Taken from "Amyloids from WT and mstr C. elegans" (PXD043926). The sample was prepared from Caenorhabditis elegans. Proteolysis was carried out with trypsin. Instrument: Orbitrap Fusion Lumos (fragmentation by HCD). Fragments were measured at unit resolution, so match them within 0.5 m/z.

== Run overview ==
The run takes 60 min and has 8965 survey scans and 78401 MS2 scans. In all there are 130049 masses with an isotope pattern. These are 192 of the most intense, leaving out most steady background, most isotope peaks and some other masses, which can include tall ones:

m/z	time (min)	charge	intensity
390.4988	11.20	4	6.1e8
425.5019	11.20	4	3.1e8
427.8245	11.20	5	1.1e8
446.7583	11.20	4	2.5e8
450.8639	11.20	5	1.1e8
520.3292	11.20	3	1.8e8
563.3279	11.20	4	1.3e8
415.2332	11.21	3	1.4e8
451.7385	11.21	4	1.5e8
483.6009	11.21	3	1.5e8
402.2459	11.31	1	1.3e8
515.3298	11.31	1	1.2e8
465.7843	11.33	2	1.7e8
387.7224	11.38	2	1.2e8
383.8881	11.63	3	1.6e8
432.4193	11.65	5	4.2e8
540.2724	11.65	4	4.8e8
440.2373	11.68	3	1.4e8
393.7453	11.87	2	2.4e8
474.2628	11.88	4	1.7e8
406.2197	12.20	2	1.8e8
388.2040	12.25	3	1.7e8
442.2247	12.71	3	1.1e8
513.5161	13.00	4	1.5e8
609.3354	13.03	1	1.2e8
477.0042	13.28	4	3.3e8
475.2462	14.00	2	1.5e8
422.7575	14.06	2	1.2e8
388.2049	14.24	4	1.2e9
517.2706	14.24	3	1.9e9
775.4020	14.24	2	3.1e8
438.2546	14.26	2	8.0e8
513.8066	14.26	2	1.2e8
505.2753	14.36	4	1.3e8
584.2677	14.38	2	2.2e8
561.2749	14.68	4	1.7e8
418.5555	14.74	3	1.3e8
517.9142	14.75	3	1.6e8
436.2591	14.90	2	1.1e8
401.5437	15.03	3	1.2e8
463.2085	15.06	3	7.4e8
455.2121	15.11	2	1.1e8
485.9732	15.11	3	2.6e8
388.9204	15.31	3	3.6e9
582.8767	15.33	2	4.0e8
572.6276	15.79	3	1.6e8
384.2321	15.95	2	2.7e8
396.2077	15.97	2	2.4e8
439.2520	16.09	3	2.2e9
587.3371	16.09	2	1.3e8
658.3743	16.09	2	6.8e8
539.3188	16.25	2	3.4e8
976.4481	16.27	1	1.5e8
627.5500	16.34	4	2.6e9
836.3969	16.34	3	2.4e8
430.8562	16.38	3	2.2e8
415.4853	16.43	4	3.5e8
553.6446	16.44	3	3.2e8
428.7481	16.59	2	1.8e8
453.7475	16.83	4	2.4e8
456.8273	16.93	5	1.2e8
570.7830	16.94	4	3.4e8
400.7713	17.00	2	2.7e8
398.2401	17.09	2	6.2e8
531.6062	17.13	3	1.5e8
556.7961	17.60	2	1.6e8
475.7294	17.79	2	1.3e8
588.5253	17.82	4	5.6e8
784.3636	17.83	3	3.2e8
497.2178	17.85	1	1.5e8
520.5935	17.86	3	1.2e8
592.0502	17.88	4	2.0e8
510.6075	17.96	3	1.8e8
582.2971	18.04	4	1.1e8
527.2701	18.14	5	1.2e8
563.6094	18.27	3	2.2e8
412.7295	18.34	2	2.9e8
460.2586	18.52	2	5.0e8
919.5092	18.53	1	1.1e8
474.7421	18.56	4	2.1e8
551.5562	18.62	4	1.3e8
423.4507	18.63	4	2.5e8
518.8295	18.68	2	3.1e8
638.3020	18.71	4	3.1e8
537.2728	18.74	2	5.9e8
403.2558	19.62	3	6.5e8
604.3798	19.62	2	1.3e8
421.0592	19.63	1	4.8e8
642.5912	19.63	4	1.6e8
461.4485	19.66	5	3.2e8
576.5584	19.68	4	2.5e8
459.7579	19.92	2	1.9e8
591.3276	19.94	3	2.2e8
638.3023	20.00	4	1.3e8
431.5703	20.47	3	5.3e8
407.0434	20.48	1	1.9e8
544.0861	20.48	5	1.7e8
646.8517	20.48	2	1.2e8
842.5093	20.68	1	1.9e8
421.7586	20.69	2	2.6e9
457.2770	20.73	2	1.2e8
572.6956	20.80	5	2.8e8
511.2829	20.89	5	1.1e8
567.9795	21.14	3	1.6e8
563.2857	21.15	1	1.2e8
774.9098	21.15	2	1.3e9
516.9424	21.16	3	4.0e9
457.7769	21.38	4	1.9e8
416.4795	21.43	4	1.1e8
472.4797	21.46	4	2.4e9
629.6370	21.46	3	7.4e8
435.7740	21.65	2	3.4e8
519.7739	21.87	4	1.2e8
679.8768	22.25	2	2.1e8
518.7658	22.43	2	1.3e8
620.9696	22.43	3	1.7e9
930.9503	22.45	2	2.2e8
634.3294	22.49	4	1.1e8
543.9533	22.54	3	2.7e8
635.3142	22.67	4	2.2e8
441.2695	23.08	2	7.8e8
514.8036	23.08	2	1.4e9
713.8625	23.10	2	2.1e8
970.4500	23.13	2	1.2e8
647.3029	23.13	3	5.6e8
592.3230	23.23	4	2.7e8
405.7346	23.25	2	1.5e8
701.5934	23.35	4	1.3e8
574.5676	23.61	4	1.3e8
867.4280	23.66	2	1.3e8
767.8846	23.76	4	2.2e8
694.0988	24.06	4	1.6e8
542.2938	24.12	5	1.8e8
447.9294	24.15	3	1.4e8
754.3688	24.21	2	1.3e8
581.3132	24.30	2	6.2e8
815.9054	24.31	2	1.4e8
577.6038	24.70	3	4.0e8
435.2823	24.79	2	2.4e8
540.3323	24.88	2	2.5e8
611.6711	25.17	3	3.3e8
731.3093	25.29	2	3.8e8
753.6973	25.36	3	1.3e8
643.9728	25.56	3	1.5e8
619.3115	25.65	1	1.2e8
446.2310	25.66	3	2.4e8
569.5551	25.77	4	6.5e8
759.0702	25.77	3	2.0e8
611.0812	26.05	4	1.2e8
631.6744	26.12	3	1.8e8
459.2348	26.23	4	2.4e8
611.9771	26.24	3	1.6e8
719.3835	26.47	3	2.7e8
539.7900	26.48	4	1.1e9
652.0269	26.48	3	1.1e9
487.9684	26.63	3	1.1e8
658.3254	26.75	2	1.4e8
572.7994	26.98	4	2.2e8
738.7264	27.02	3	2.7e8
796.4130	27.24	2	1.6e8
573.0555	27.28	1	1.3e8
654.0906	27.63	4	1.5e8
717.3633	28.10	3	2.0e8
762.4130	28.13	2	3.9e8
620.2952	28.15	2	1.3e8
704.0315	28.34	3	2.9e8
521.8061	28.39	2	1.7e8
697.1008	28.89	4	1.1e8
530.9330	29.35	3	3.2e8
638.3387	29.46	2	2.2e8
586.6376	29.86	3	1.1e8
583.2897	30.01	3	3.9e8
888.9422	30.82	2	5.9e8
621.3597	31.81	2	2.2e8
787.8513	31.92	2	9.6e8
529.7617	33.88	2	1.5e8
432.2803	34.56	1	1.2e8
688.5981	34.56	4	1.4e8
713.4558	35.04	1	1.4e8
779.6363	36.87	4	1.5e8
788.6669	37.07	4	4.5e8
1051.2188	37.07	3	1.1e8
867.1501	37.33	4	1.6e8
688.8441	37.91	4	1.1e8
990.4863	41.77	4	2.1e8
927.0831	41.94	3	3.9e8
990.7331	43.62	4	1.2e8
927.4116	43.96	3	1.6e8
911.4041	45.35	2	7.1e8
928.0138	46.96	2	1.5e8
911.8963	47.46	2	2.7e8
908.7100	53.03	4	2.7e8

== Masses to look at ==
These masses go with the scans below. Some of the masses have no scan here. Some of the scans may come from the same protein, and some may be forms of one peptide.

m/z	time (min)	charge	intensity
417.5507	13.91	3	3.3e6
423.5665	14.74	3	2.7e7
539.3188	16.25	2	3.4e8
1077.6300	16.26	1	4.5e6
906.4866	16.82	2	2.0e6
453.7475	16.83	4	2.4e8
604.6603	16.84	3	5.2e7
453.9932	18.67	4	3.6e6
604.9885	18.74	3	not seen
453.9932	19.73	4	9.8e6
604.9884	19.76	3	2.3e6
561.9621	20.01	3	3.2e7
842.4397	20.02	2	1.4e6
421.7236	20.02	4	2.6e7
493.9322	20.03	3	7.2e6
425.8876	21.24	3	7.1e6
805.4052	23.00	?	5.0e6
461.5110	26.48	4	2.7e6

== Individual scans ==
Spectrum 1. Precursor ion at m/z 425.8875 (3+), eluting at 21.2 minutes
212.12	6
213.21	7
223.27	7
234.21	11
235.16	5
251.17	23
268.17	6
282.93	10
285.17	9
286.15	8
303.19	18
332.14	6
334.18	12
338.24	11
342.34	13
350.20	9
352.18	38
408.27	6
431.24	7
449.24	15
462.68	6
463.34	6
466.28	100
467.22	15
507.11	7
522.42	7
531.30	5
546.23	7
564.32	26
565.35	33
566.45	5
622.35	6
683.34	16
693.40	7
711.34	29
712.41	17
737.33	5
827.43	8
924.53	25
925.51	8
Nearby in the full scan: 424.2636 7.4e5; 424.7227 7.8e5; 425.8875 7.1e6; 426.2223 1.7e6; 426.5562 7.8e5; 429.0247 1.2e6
Match: TLHPDFVQRY
Reliability: very high
Also possible: none found
Ions assigned: 282.93 is b_5^2+ | 334.18 is b_3-H2O | 338.24 is y_2 | 352.18 is b_3 | 431.24 is b_4-H2O | 449.24 is b_4 | 462.68 is y_7^2+ | 466.28 is y_3 | 467.22 is y_3 isotope | 522.42 is y_8-H2O^2+ | 531.30 is y_8^2+ | 546.23 is b_5-H2O | 564.32 is b_5 | 565.35 is y_4 | 566.45 is y_4 isotope | 693.40 is b_6-H2O | 711.34 is b_6 | 827.43 is y_6 | 924.53 is y_7 | 925.51 is y_7 isotope

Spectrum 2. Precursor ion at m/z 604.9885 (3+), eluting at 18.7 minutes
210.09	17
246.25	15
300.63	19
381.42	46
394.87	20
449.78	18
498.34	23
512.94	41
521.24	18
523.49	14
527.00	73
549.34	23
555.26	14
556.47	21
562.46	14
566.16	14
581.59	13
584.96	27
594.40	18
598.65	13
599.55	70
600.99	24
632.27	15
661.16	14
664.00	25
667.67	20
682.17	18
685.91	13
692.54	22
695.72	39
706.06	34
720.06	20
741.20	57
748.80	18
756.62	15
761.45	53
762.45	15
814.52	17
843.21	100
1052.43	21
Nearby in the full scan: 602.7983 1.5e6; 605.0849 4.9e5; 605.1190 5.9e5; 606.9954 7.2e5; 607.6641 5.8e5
Match: KGFPN[+0.9840]RTLHPDFVQR
Reliability: low
Also possible: KGFPNR[+0.9840]TLHPDFVQR (low)
Ions assigned (best match): 381.42 is y_6^2+ | 527.00 is b_9^2+ | 549.34 is y_4 | 562.46 is y_14^3+ | 692.54 is y_11^2+ | 706.06 is b_12^2+ | 741.20 is y_12^2+ | 761.45 is y_6 | 762.45 is y_6 isotope | 814.52 is y_13^2+ | 843.21 is y_14^2+ | 1052.43 is b_9

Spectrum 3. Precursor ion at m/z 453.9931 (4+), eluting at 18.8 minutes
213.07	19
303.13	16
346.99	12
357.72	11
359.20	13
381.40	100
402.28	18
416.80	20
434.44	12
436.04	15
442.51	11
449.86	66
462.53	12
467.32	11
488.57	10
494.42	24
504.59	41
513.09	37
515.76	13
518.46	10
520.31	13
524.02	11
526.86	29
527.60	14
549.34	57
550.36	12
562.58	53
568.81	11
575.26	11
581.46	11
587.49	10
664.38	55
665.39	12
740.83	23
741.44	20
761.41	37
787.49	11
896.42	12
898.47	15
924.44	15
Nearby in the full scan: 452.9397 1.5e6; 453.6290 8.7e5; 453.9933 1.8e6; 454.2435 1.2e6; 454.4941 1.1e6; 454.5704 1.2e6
Match: KGFPN[+0.9840]RTLHPDFVQR
Reliability: high
Also possible: KGFPNR[+0.9840]TLHPDFVQR (very low)
Ions assigned (best match): 303.13 is y_2 | 381.40 is y_6^2+ | 402.28 is y_3 | 494.42 is y_12^3+ | 504.59 is b_13^3+ | 526.86 is b_9^2+ | 549.34 is y_4 | 550.36 is y_4 isotope | 562.58 is y_14^3+ | 575.26 is b_10^2+ | 664.38 is y_5 | 665.39 is y_5 isotope | 740.83 is y_12^2+ | 761.41 is y_6 | 898.47 is y_7

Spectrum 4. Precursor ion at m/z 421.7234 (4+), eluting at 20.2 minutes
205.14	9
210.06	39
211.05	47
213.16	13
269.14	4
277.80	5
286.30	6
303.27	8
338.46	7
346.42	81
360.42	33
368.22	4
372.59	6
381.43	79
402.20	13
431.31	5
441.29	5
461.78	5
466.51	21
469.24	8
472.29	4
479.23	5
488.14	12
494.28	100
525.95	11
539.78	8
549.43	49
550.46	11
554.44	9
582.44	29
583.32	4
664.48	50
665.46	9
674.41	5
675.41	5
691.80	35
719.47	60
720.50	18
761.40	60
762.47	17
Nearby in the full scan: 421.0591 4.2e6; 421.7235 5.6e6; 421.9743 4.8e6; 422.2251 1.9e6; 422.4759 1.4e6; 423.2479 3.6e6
Relative to scan 3, the neutral mass is about 129.08 Da lighter. The peaks in common include that scan's y_2, y_3, y_4, y_5, y_6, y_6^2+ and y_12^3+.
Match: GFPNRTLHPDFVQR
Reliability: very high
Also possible: none found
Ions assigned: 205.14 is b_2 | 286.30 is y_2-NH3 | 303.27 is y_2 | 381.43 is y_6^2+ | 402.20 is y_3 | 494.28 is y_12^3+ | 549.43 is y_4 | 550.46 is y_4 isotope | 554.44 is b_5-H2O | 664.48 is y_5 | 665.46 is y_5 isotope | 691.80 is y_11^2+ or b_12^2+ | 761.40 is y_6 | 762.47 is y_6 isotope

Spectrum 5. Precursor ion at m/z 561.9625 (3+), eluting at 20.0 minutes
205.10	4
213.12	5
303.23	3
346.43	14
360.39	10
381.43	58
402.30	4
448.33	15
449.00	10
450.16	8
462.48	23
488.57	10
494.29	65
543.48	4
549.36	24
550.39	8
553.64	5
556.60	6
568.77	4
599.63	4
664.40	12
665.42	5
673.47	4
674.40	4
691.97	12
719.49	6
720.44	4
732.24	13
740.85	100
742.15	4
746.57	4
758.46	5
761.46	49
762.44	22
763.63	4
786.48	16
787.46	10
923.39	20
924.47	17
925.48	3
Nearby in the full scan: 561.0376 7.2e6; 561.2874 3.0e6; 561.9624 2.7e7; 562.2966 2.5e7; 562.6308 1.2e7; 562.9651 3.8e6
The same neutral mass as scan 4, at another charge and at about the same time. The peaks in common include scan 4's b_2, y_2, y_3, y_4, y_5, y_6, y_6^2+ and y_12^3+.
Match: GFPNRTLHPDFVQR
Reliability: very high
Also possible: none found
Ions assigned: 205.10 is b_2 | 303.23 is y_2 | 381.43 is y_6^2+ | 402.30 is y_3 | 462.48 is b_8^2+ | 494.29 is y_12^3+ | 549.36 is y_4 | 550.39 is y_4 isotope | 664.40 is y_5 | 665.42 is y_5 isotope | 673.47 is b_6 | 740.85 is y_12^2+ | 746.57 is b_13-H2O^2+ | 761.46 is y_6 | 762.44 is y_6 isotope | 786.48 is b_7 | 787.46 is b_7 isotope | 923.39 is b_8

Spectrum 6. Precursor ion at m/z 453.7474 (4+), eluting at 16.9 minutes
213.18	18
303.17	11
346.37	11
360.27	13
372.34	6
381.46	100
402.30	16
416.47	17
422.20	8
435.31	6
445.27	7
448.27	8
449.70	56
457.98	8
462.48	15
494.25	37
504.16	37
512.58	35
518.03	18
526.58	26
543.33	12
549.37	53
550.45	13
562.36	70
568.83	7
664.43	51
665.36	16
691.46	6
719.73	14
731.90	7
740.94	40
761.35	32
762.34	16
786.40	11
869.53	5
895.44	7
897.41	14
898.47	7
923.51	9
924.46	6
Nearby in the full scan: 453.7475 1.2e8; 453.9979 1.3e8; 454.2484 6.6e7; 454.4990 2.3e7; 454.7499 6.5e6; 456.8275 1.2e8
Relative to scan 3, the neutral mass is about 0.98 Da lighter. The peaks in common include scan 3's y_2, y_3, y_4, y_5, y_6, y_6^2+, y_12^3+ and y_14^3+.
Match: KGFPNRTLHPDFVQR
Reliability: very high
Also possible: none found
Ions assigned: 303.17 is y_2 | 381.46 is y_6^2+ | 402.30 is y_3 | 457.98 is b_8^2+ | 494.25 is y_12^3+ | 504.16 is b_13^3+ | 526.58 is b_9^2+ | 543.33 is y_13^3+ | 549.37 is y_4 | 550.45 is y_4 isotope | 562.36 is y_14^3+ | 664.43 is y_5 | 665.36 is y_5 isotope | 761.35 is y_6 | 762.34 is y_6 isotope

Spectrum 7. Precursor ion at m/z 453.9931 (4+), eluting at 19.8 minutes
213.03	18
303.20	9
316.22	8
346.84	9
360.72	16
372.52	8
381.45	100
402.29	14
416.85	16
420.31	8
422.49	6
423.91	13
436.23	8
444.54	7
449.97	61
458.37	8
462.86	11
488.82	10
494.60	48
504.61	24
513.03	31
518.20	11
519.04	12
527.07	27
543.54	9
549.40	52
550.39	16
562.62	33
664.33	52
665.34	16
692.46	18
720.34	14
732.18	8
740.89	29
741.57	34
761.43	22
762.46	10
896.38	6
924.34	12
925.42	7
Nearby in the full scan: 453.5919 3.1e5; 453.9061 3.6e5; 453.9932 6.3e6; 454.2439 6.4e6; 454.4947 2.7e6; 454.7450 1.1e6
Same precursor as scan 3. Recurring here: scan 3's y_3, y_4, y_5, y_6, y_6^2+, y_12^2+, y_12^3+ and y_14^3+.
Match: KGFPN[+0.9840]RTLHPDFVQR
Reliability: high
Also possible: none found
Ions assigned: 303.20 is y_2 | 316.22 is b_3-NH3 | 381.45 is y_6^2+ | 402.29 is y_3 | 422.49 is b_11^3+ | 423.91 is y_10^3+ | 458.37 is b_8^2+ | 494.60 is y_12^3+ | 504.61 is b_13^3+ | 527.07 is b_9^2+ | 543.54 is y_13^3+ | 549.40 is y_4 | 550.39 is y_4 isotope | 562.62 is y_14^3+ | 664.33 is y_5 | 665.34 is y_5 isotope | 692.46 is y_11^2+ | 740.89 is y_12^2+ | 761.43 is y_6 | 762.46 is y_6 isotope

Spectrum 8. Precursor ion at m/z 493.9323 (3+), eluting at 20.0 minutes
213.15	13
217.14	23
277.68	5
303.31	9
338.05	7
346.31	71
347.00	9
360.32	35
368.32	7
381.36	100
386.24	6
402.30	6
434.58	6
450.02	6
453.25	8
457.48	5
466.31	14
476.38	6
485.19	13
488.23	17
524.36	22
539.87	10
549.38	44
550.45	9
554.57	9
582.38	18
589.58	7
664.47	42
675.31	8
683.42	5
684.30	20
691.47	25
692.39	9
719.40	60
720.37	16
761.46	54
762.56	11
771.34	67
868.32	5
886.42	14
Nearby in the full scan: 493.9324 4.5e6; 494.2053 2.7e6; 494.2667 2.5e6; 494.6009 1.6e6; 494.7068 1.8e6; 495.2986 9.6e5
Relative to scan 4, this peptide measures about 204.09 Da lighter. The two peak together, so the shorter may have broken off the longer in the ion source. Shared peaks include scan 4's y_2, y_3, y_4, y_5, y_6 and y_6^2+.
Match: PNRTLHPDFVQR
Reliability: very high
Also possible: none found
Ions assigned: 303.31 is y_2 | 338.05 is y_8^3+ | 360.32 is b_6^2+ | 368.32 is b_3 | 381.36 is y_6^2+ | 402.30 is y_3 | 450.02 is y_7^2+ | 457.48 is b_8-H2O^2+ | 466.31 is b_8^2+ | 488.23 is parent-H2O^3+ | 539.87 is b_9^2+ | 549.38 is y_4 | 550.45 is y_4 isotope | 582.38 is b_5 | 589.58 is b_10^2+ | 664.47 is y_5 | 719.40 is b_6 | 720.37 is b_6 isotope | 761.46 is y_6 | 762.56 is y_6 isotope

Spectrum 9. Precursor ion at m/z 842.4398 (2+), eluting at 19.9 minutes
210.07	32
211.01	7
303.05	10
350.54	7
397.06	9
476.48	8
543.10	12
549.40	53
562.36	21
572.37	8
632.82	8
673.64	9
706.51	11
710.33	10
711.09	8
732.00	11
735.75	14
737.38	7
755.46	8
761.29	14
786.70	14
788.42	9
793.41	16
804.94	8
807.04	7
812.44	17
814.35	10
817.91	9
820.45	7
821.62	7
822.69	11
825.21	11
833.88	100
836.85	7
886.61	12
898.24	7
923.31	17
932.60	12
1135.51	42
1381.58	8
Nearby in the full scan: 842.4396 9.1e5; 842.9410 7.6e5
The same neutral mass as scan 4, in a different charge state and at about the same time. Recurring here: that scan's y_2, y_4 and y_6.
Match: GFPNRTLHPDFVQR
Reliability: very high
Also possible: none found
Ions assigned: 303.05 is y_2 | 549.40 is y_4 | 572.37 is b_5 | 632.82 is b_11-H2O^2+ | 755.46 is b_13^2+ | 761.29 is y_6 | 804.94 is y_13-H2O^2+ | 814.35 is y_13^2+ | 898.24 is y_7 | 923.31 is b_8 | 1135.51 is b_10 | 1381.58 is b_12

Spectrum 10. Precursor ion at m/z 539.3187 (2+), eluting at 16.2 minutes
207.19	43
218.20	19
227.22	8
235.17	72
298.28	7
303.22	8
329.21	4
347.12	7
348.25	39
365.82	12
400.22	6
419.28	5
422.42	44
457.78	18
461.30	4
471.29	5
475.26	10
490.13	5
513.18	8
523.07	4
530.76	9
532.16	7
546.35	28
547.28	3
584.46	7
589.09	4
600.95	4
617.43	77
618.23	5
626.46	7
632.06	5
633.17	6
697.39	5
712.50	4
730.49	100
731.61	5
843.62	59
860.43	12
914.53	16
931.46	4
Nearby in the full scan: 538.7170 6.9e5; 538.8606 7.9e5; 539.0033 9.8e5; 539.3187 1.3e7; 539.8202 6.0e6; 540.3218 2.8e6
Match: YAILAAKEAK
Reliability: very high
Also possible: none found
Ions assigned: 207.19 is a_2 | 218.20 is y_2 | 235.17 is b_2 | 329.21 is y_3-H2O | 347.12 is y_3 | 348.25 is b_3 | 365.82 is y_7^2+ | 422.42 is y_8^2+ | 457.78 is y_9^2+ | 461.30 is b_4 | 475.26 is y_4 | 546.35 is y_5 | 547.28 is y_5 isotope | 617.43 is y_6 | 712.50 is y_7-H2O | 730.49 is y_7 | 843.62 is y_8 | 860.43 is b_8 | 914.53 is y_9 or b_9-NH3 | 931.46 is b_9

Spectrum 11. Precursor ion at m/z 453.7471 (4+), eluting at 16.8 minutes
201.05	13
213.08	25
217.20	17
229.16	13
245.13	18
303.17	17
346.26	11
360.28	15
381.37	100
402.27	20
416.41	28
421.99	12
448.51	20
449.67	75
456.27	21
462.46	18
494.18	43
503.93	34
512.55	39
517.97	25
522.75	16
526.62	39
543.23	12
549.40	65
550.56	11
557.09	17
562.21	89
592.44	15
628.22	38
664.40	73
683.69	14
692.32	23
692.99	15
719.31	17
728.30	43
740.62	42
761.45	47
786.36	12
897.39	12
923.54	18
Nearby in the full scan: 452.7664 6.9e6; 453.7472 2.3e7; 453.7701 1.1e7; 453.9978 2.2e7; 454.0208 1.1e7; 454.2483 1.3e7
Same precursor as scan 6 and at about the same time. Shared peaks include that scan's y_3, y_4, y_5, y_6, y_6^2+, y_12^3+, y_13^3+ and y_14^3+.
Match: KGFPNRTLHPDFVQR
Reliability: very high
Also possible: none found
Ions assigned: 303.17 is y_2 | 381.37 is y_6^2+ | 402.27 is y_3 | 494.18 is y_12^3+ | 526.62 is b_9^2+ | 543.23 is y_13^3+ | 549.40 is y_4 | 550.56 is y_4 isotope | 557.09 is y_9^2+ | 562.21 is y_14^3+ | 664.40 is y_5 | 692.32 is y_11^2+ | 740.62 is y_12^2+ | 761.45 is y_6

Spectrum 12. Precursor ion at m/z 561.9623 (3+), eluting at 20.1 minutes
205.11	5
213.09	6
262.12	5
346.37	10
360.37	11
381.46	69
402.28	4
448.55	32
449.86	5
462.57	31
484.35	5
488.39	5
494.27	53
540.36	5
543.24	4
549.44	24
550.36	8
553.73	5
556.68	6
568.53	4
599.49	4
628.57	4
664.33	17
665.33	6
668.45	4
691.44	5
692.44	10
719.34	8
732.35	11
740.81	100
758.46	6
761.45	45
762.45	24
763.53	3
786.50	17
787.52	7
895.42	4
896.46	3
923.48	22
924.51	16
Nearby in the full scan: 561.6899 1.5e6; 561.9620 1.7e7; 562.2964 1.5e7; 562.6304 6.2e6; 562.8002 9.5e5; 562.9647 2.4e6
The same neutral mass as scan 9, in a different charge state and at about the same time. Recurring here: scan 9's b_8, y_4 and y_6.
Match: GFPNRTLHPDFVQR
Reliability: very high
Also possible: none found
Ions assigned: 205.11 is b_2 | 381.46 is y_6^2+ | 402.28 is y_3 | 449.86 is y_7^2+ | 462.57 is b_8^2+ | 494.27 is y_12^3+ | 543.24 is y_13^3+ | 549.44 is y_4 | 550.36 is y_4 isotope | 568.53 is b_10^2+ | 664.33 is y_5 | 665.33 is y_5 isotope | 691.44 is b_12^2+ | 740.81 is y_12^2+ | 761.45 is y_6 | 762.45 is y_6 isotope | 786.50 is b_7 | 787.52 is b_7 isotope | 923.48 is b_8 | 924.51 is b_8 isotope

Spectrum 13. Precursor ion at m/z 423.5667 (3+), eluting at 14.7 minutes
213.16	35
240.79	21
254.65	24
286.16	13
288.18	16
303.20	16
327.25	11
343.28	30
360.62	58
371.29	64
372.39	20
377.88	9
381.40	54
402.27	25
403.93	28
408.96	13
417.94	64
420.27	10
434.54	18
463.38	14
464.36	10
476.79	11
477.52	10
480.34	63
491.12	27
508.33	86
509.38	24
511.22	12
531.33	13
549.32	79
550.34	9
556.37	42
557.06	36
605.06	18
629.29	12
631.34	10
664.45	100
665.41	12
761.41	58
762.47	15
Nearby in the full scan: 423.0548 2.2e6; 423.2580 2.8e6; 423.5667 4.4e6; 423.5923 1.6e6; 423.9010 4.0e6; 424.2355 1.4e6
Compared with scan 8, the neutral mass is about 211.10 Da lighter. Shared peaks include scan 8's y_2, y_3, y_4, y_5, y_6 and y_6^2+. Shifted by that mass, divided by the ion's charge: scan 8's b_5 to 371.29 (b_3 here), b_6 to 508.33 (b_4 here), b_6^2+ to 254.65 (b_4^2+ here), b_8^2+ to 360.62 (b_6^2+ here), b_9^2+ to 434.54 (b_7^2+ here).
Match: RTLHPDFVQR
Reliability: very high
Also possible: none found
Ions assigned: 254.65 is b_4^2+ | 286.16 is y_2-NH3 | 303.20 is y_2 | 343.28 is a_3 | 360.62 is b_6^2+ | 371.29 is b_3 | 372.39 is b_3 isotope | 381.40 is y_6^2+ | 402.27 is y_3 | 417.94 is parent-H2O^3+ | 434.54 is b_7^2+ | 508.33 is b_4 | 509.38 is b_4 isotope | 531.33 is y_4-H2O | 549.32 is y_4 | 550.34 is y_4 isotope | 557.06 is y_9^2+ | 664.45 is y_5 | 665.41 is y_5 isotope | 761.41 is y_6 | 762.47 is y_6 isotope

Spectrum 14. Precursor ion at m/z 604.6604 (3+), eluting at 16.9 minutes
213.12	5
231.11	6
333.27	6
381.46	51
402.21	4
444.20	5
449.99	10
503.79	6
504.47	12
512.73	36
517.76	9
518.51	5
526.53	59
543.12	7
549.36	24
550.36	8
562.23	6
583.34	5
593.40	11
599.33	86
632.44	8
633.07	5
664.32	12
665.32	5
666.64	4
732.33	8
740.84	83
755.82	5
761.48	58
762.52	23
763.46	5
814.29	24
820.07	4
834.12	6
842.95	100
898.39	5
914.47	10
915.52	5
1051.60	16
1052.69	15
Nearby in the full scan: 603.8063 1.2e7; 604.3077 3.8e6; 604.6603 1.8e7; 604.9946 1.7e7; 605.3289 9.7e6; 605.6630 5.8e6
Same neutral mass as scan 11, at another charge and at about the same time. The peaks in common include scan 11's b_9^2+, y_3, y_4, y_5, y_6, y_6^2+ and y_12^2+.
Match: KGFPNRTLHPDFVQR
Reliability: very high
Also possible: none found
Ions assigned: 333.27 is b_3 | 381.46 is y_6^2+ | 402.21 is y_3 | 449.99 is y_7^2+ | 517.76 is b_9-NH3^2+ or b_9-H2O^2+ | 526.53 is b_9^2+ | 549.36 is y_4 | 550.36 is y_4 isotope | 632.44 is b_11^2+ | 664.32 is y_5 | 665.32 is y_5 isotope | 740.84 is y_12^2+ | 761.48 is y_6 | 762.52 is y_6 isotope | 814.29 is y_13^2+ | 898.39 is y_7 | 914.47 is b_8 | 915.52 is b_8 isotope | 1051.60 is b_9

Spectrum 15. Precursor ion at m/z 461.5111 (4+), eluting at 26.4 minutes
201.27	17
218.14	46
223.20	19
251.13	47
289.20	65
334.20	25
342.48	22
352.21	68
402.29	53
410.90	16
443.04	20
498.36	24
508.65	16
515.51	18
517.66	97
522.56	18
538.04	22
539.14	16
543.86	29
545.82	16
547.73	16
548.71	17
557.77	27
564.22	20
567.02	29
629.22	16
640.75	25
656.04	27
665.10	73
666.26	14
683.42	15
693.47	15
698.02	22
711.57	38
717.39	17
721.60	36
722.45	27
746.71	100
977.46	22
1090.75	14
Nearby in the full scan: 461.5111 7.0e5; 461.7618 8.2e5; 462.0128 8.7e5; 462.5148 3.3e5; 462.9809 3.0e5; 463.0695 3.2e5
Against scan 1, the neutral mass is about 567.37 Da heavier. Shared peaks include scan 1's b_3 and b_5. Shifted by that mass, divided by the ion's charge: that scan's y_7^2+ to 746.71 (y_13^2+ here).
Match: TLHPDFVQRYAILAAK
Reliability: very high
Also possible: none found
Ions assigned: 218.14 is y_2 | 289.20 is y_3 | 334.20 is b_3-H2O | 352.21 is b_3 | 402.29 is y_4 | 498.36 is y_5-NH3 | 515.51 is y_5 | 517.66 is y_9^2+ | 543.86 is y_14^3+ | 547.73 is b_9^2+ | 564.22 is b_5 | 567.02 is y_10^2+ | 629.22 is b_10^2+ | 640.75 is y_11^2+ | 656.04 is b_11-H2O^2+ | 665.10 is b_11^2+ | 698.02 is y_12^2+ | 721.60 is b_12^2+ | 746.71 is y_13^2+

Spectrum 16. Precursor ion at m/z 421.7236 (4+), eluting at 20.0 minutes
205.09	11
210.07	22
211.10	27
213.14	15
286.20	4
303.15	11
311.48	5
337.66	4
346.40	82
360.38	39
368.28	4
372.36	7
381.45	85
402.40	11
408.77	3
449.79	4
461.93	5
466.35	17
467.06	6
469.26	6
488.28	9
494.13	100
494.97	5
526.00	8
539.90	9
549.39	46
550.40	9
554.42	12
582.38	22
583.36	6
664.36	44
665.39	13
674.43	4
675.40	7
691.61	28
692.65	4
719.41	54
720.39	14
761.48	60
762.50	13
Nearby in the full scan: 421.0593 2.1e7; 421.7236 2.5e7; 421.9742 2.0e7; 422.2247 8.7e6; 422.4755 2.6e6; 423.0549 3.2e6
The same neutral mass as scan 12, in a different charge state and at about the same time. Shared peaks include scan 12's b_12^2+, y_3, y_4, y_5, y_6, y_6^2+, y_7^2+ and y_12^3+.
Match: GFPNRTLHPDFVQR
Reliability: very high
Also possible: none found
Ions assigned: 205.09 is b_2 | 286.20 is y_2-NH3 | 303.15 is y_2 | 381.45 is y_6^2+ | 402.40 is y_3 | 449.79 is y_7^2+ | 494.13 is y_12^3+ | 549.39 is y_4 | 550.40 is y_4 isotope | 554.42 is b_5-H2O | 664.36 is y_5 | 665.39 is y_5 isotope | 691.61 is b_12^2+ | 761.48 is y_6 | 762.50 is y_6 isotope

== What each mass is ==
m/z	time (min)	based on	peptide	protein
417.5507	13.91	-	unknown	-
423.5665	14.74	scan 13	RTLHPDFVQR	unc-54 (or a close relative)
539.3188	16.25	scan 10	YAILAAKEAK	unc-54 (or a close relative)
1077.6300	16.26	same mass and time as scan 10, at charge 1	YAILAAKEAK	unc-54 (or a close relative)
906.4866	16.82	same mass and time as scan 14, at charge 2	KGFPNRTLHPDFVQR	unc-54 (or a close relative)
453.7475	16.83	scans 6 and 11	KGFPNRTLHPDFVQR	unc-54 (or a close relative)
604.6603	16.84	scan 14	KGFPNRTLHPDFVQR	unc-54 (or a close relative)
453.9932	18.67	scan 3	KGFPN[+0.9840]RTLHPDFVQR (site uncertain)	unc-54 (or a close relative)
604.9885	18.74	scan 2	KGFPN[+0.9840]RTLHPDFVQR (site uncertain)	unc-54 (or a close relative)
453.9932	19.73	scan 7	KGFPN[+0.9840]RTLHPDFVQR	unc-54 (or a close relative)
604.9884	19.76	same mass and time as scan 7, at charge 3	KGFPN[+0.9840]RTLHPDFVQR	unc-54 (or a close relative)
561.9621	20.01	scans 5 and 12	GFPNRTLHPDFVQR	unc-54 (or a close relative)
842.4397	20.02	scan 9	GFPNRTLHPDFVQR	unc-54 (or a close relative)
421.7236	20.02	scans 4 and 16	GFPNRTLHPDFVQR	unc-54 (or a close relative)
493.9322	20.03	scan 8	PNRTLHPDFVQR	unc-54 (or a close relative)
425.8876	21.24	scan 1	TLHPDFVQRY	unc-54 (or a close relative)
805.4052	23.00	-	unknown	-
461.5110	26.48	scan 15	TLHPDFVQRYAILAAK	unc-54

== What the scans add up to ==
- Scans 1, 2, 3, 4, 5, 6, 7, 8, 9, 10, 11, 12, 13, 14, 15 and 16: 7 peptides of Myosin-4 (unc-54, P02566). These scans cover residues 714-738 of its 1963 residues. 6 of the peptides could also come from a close relative.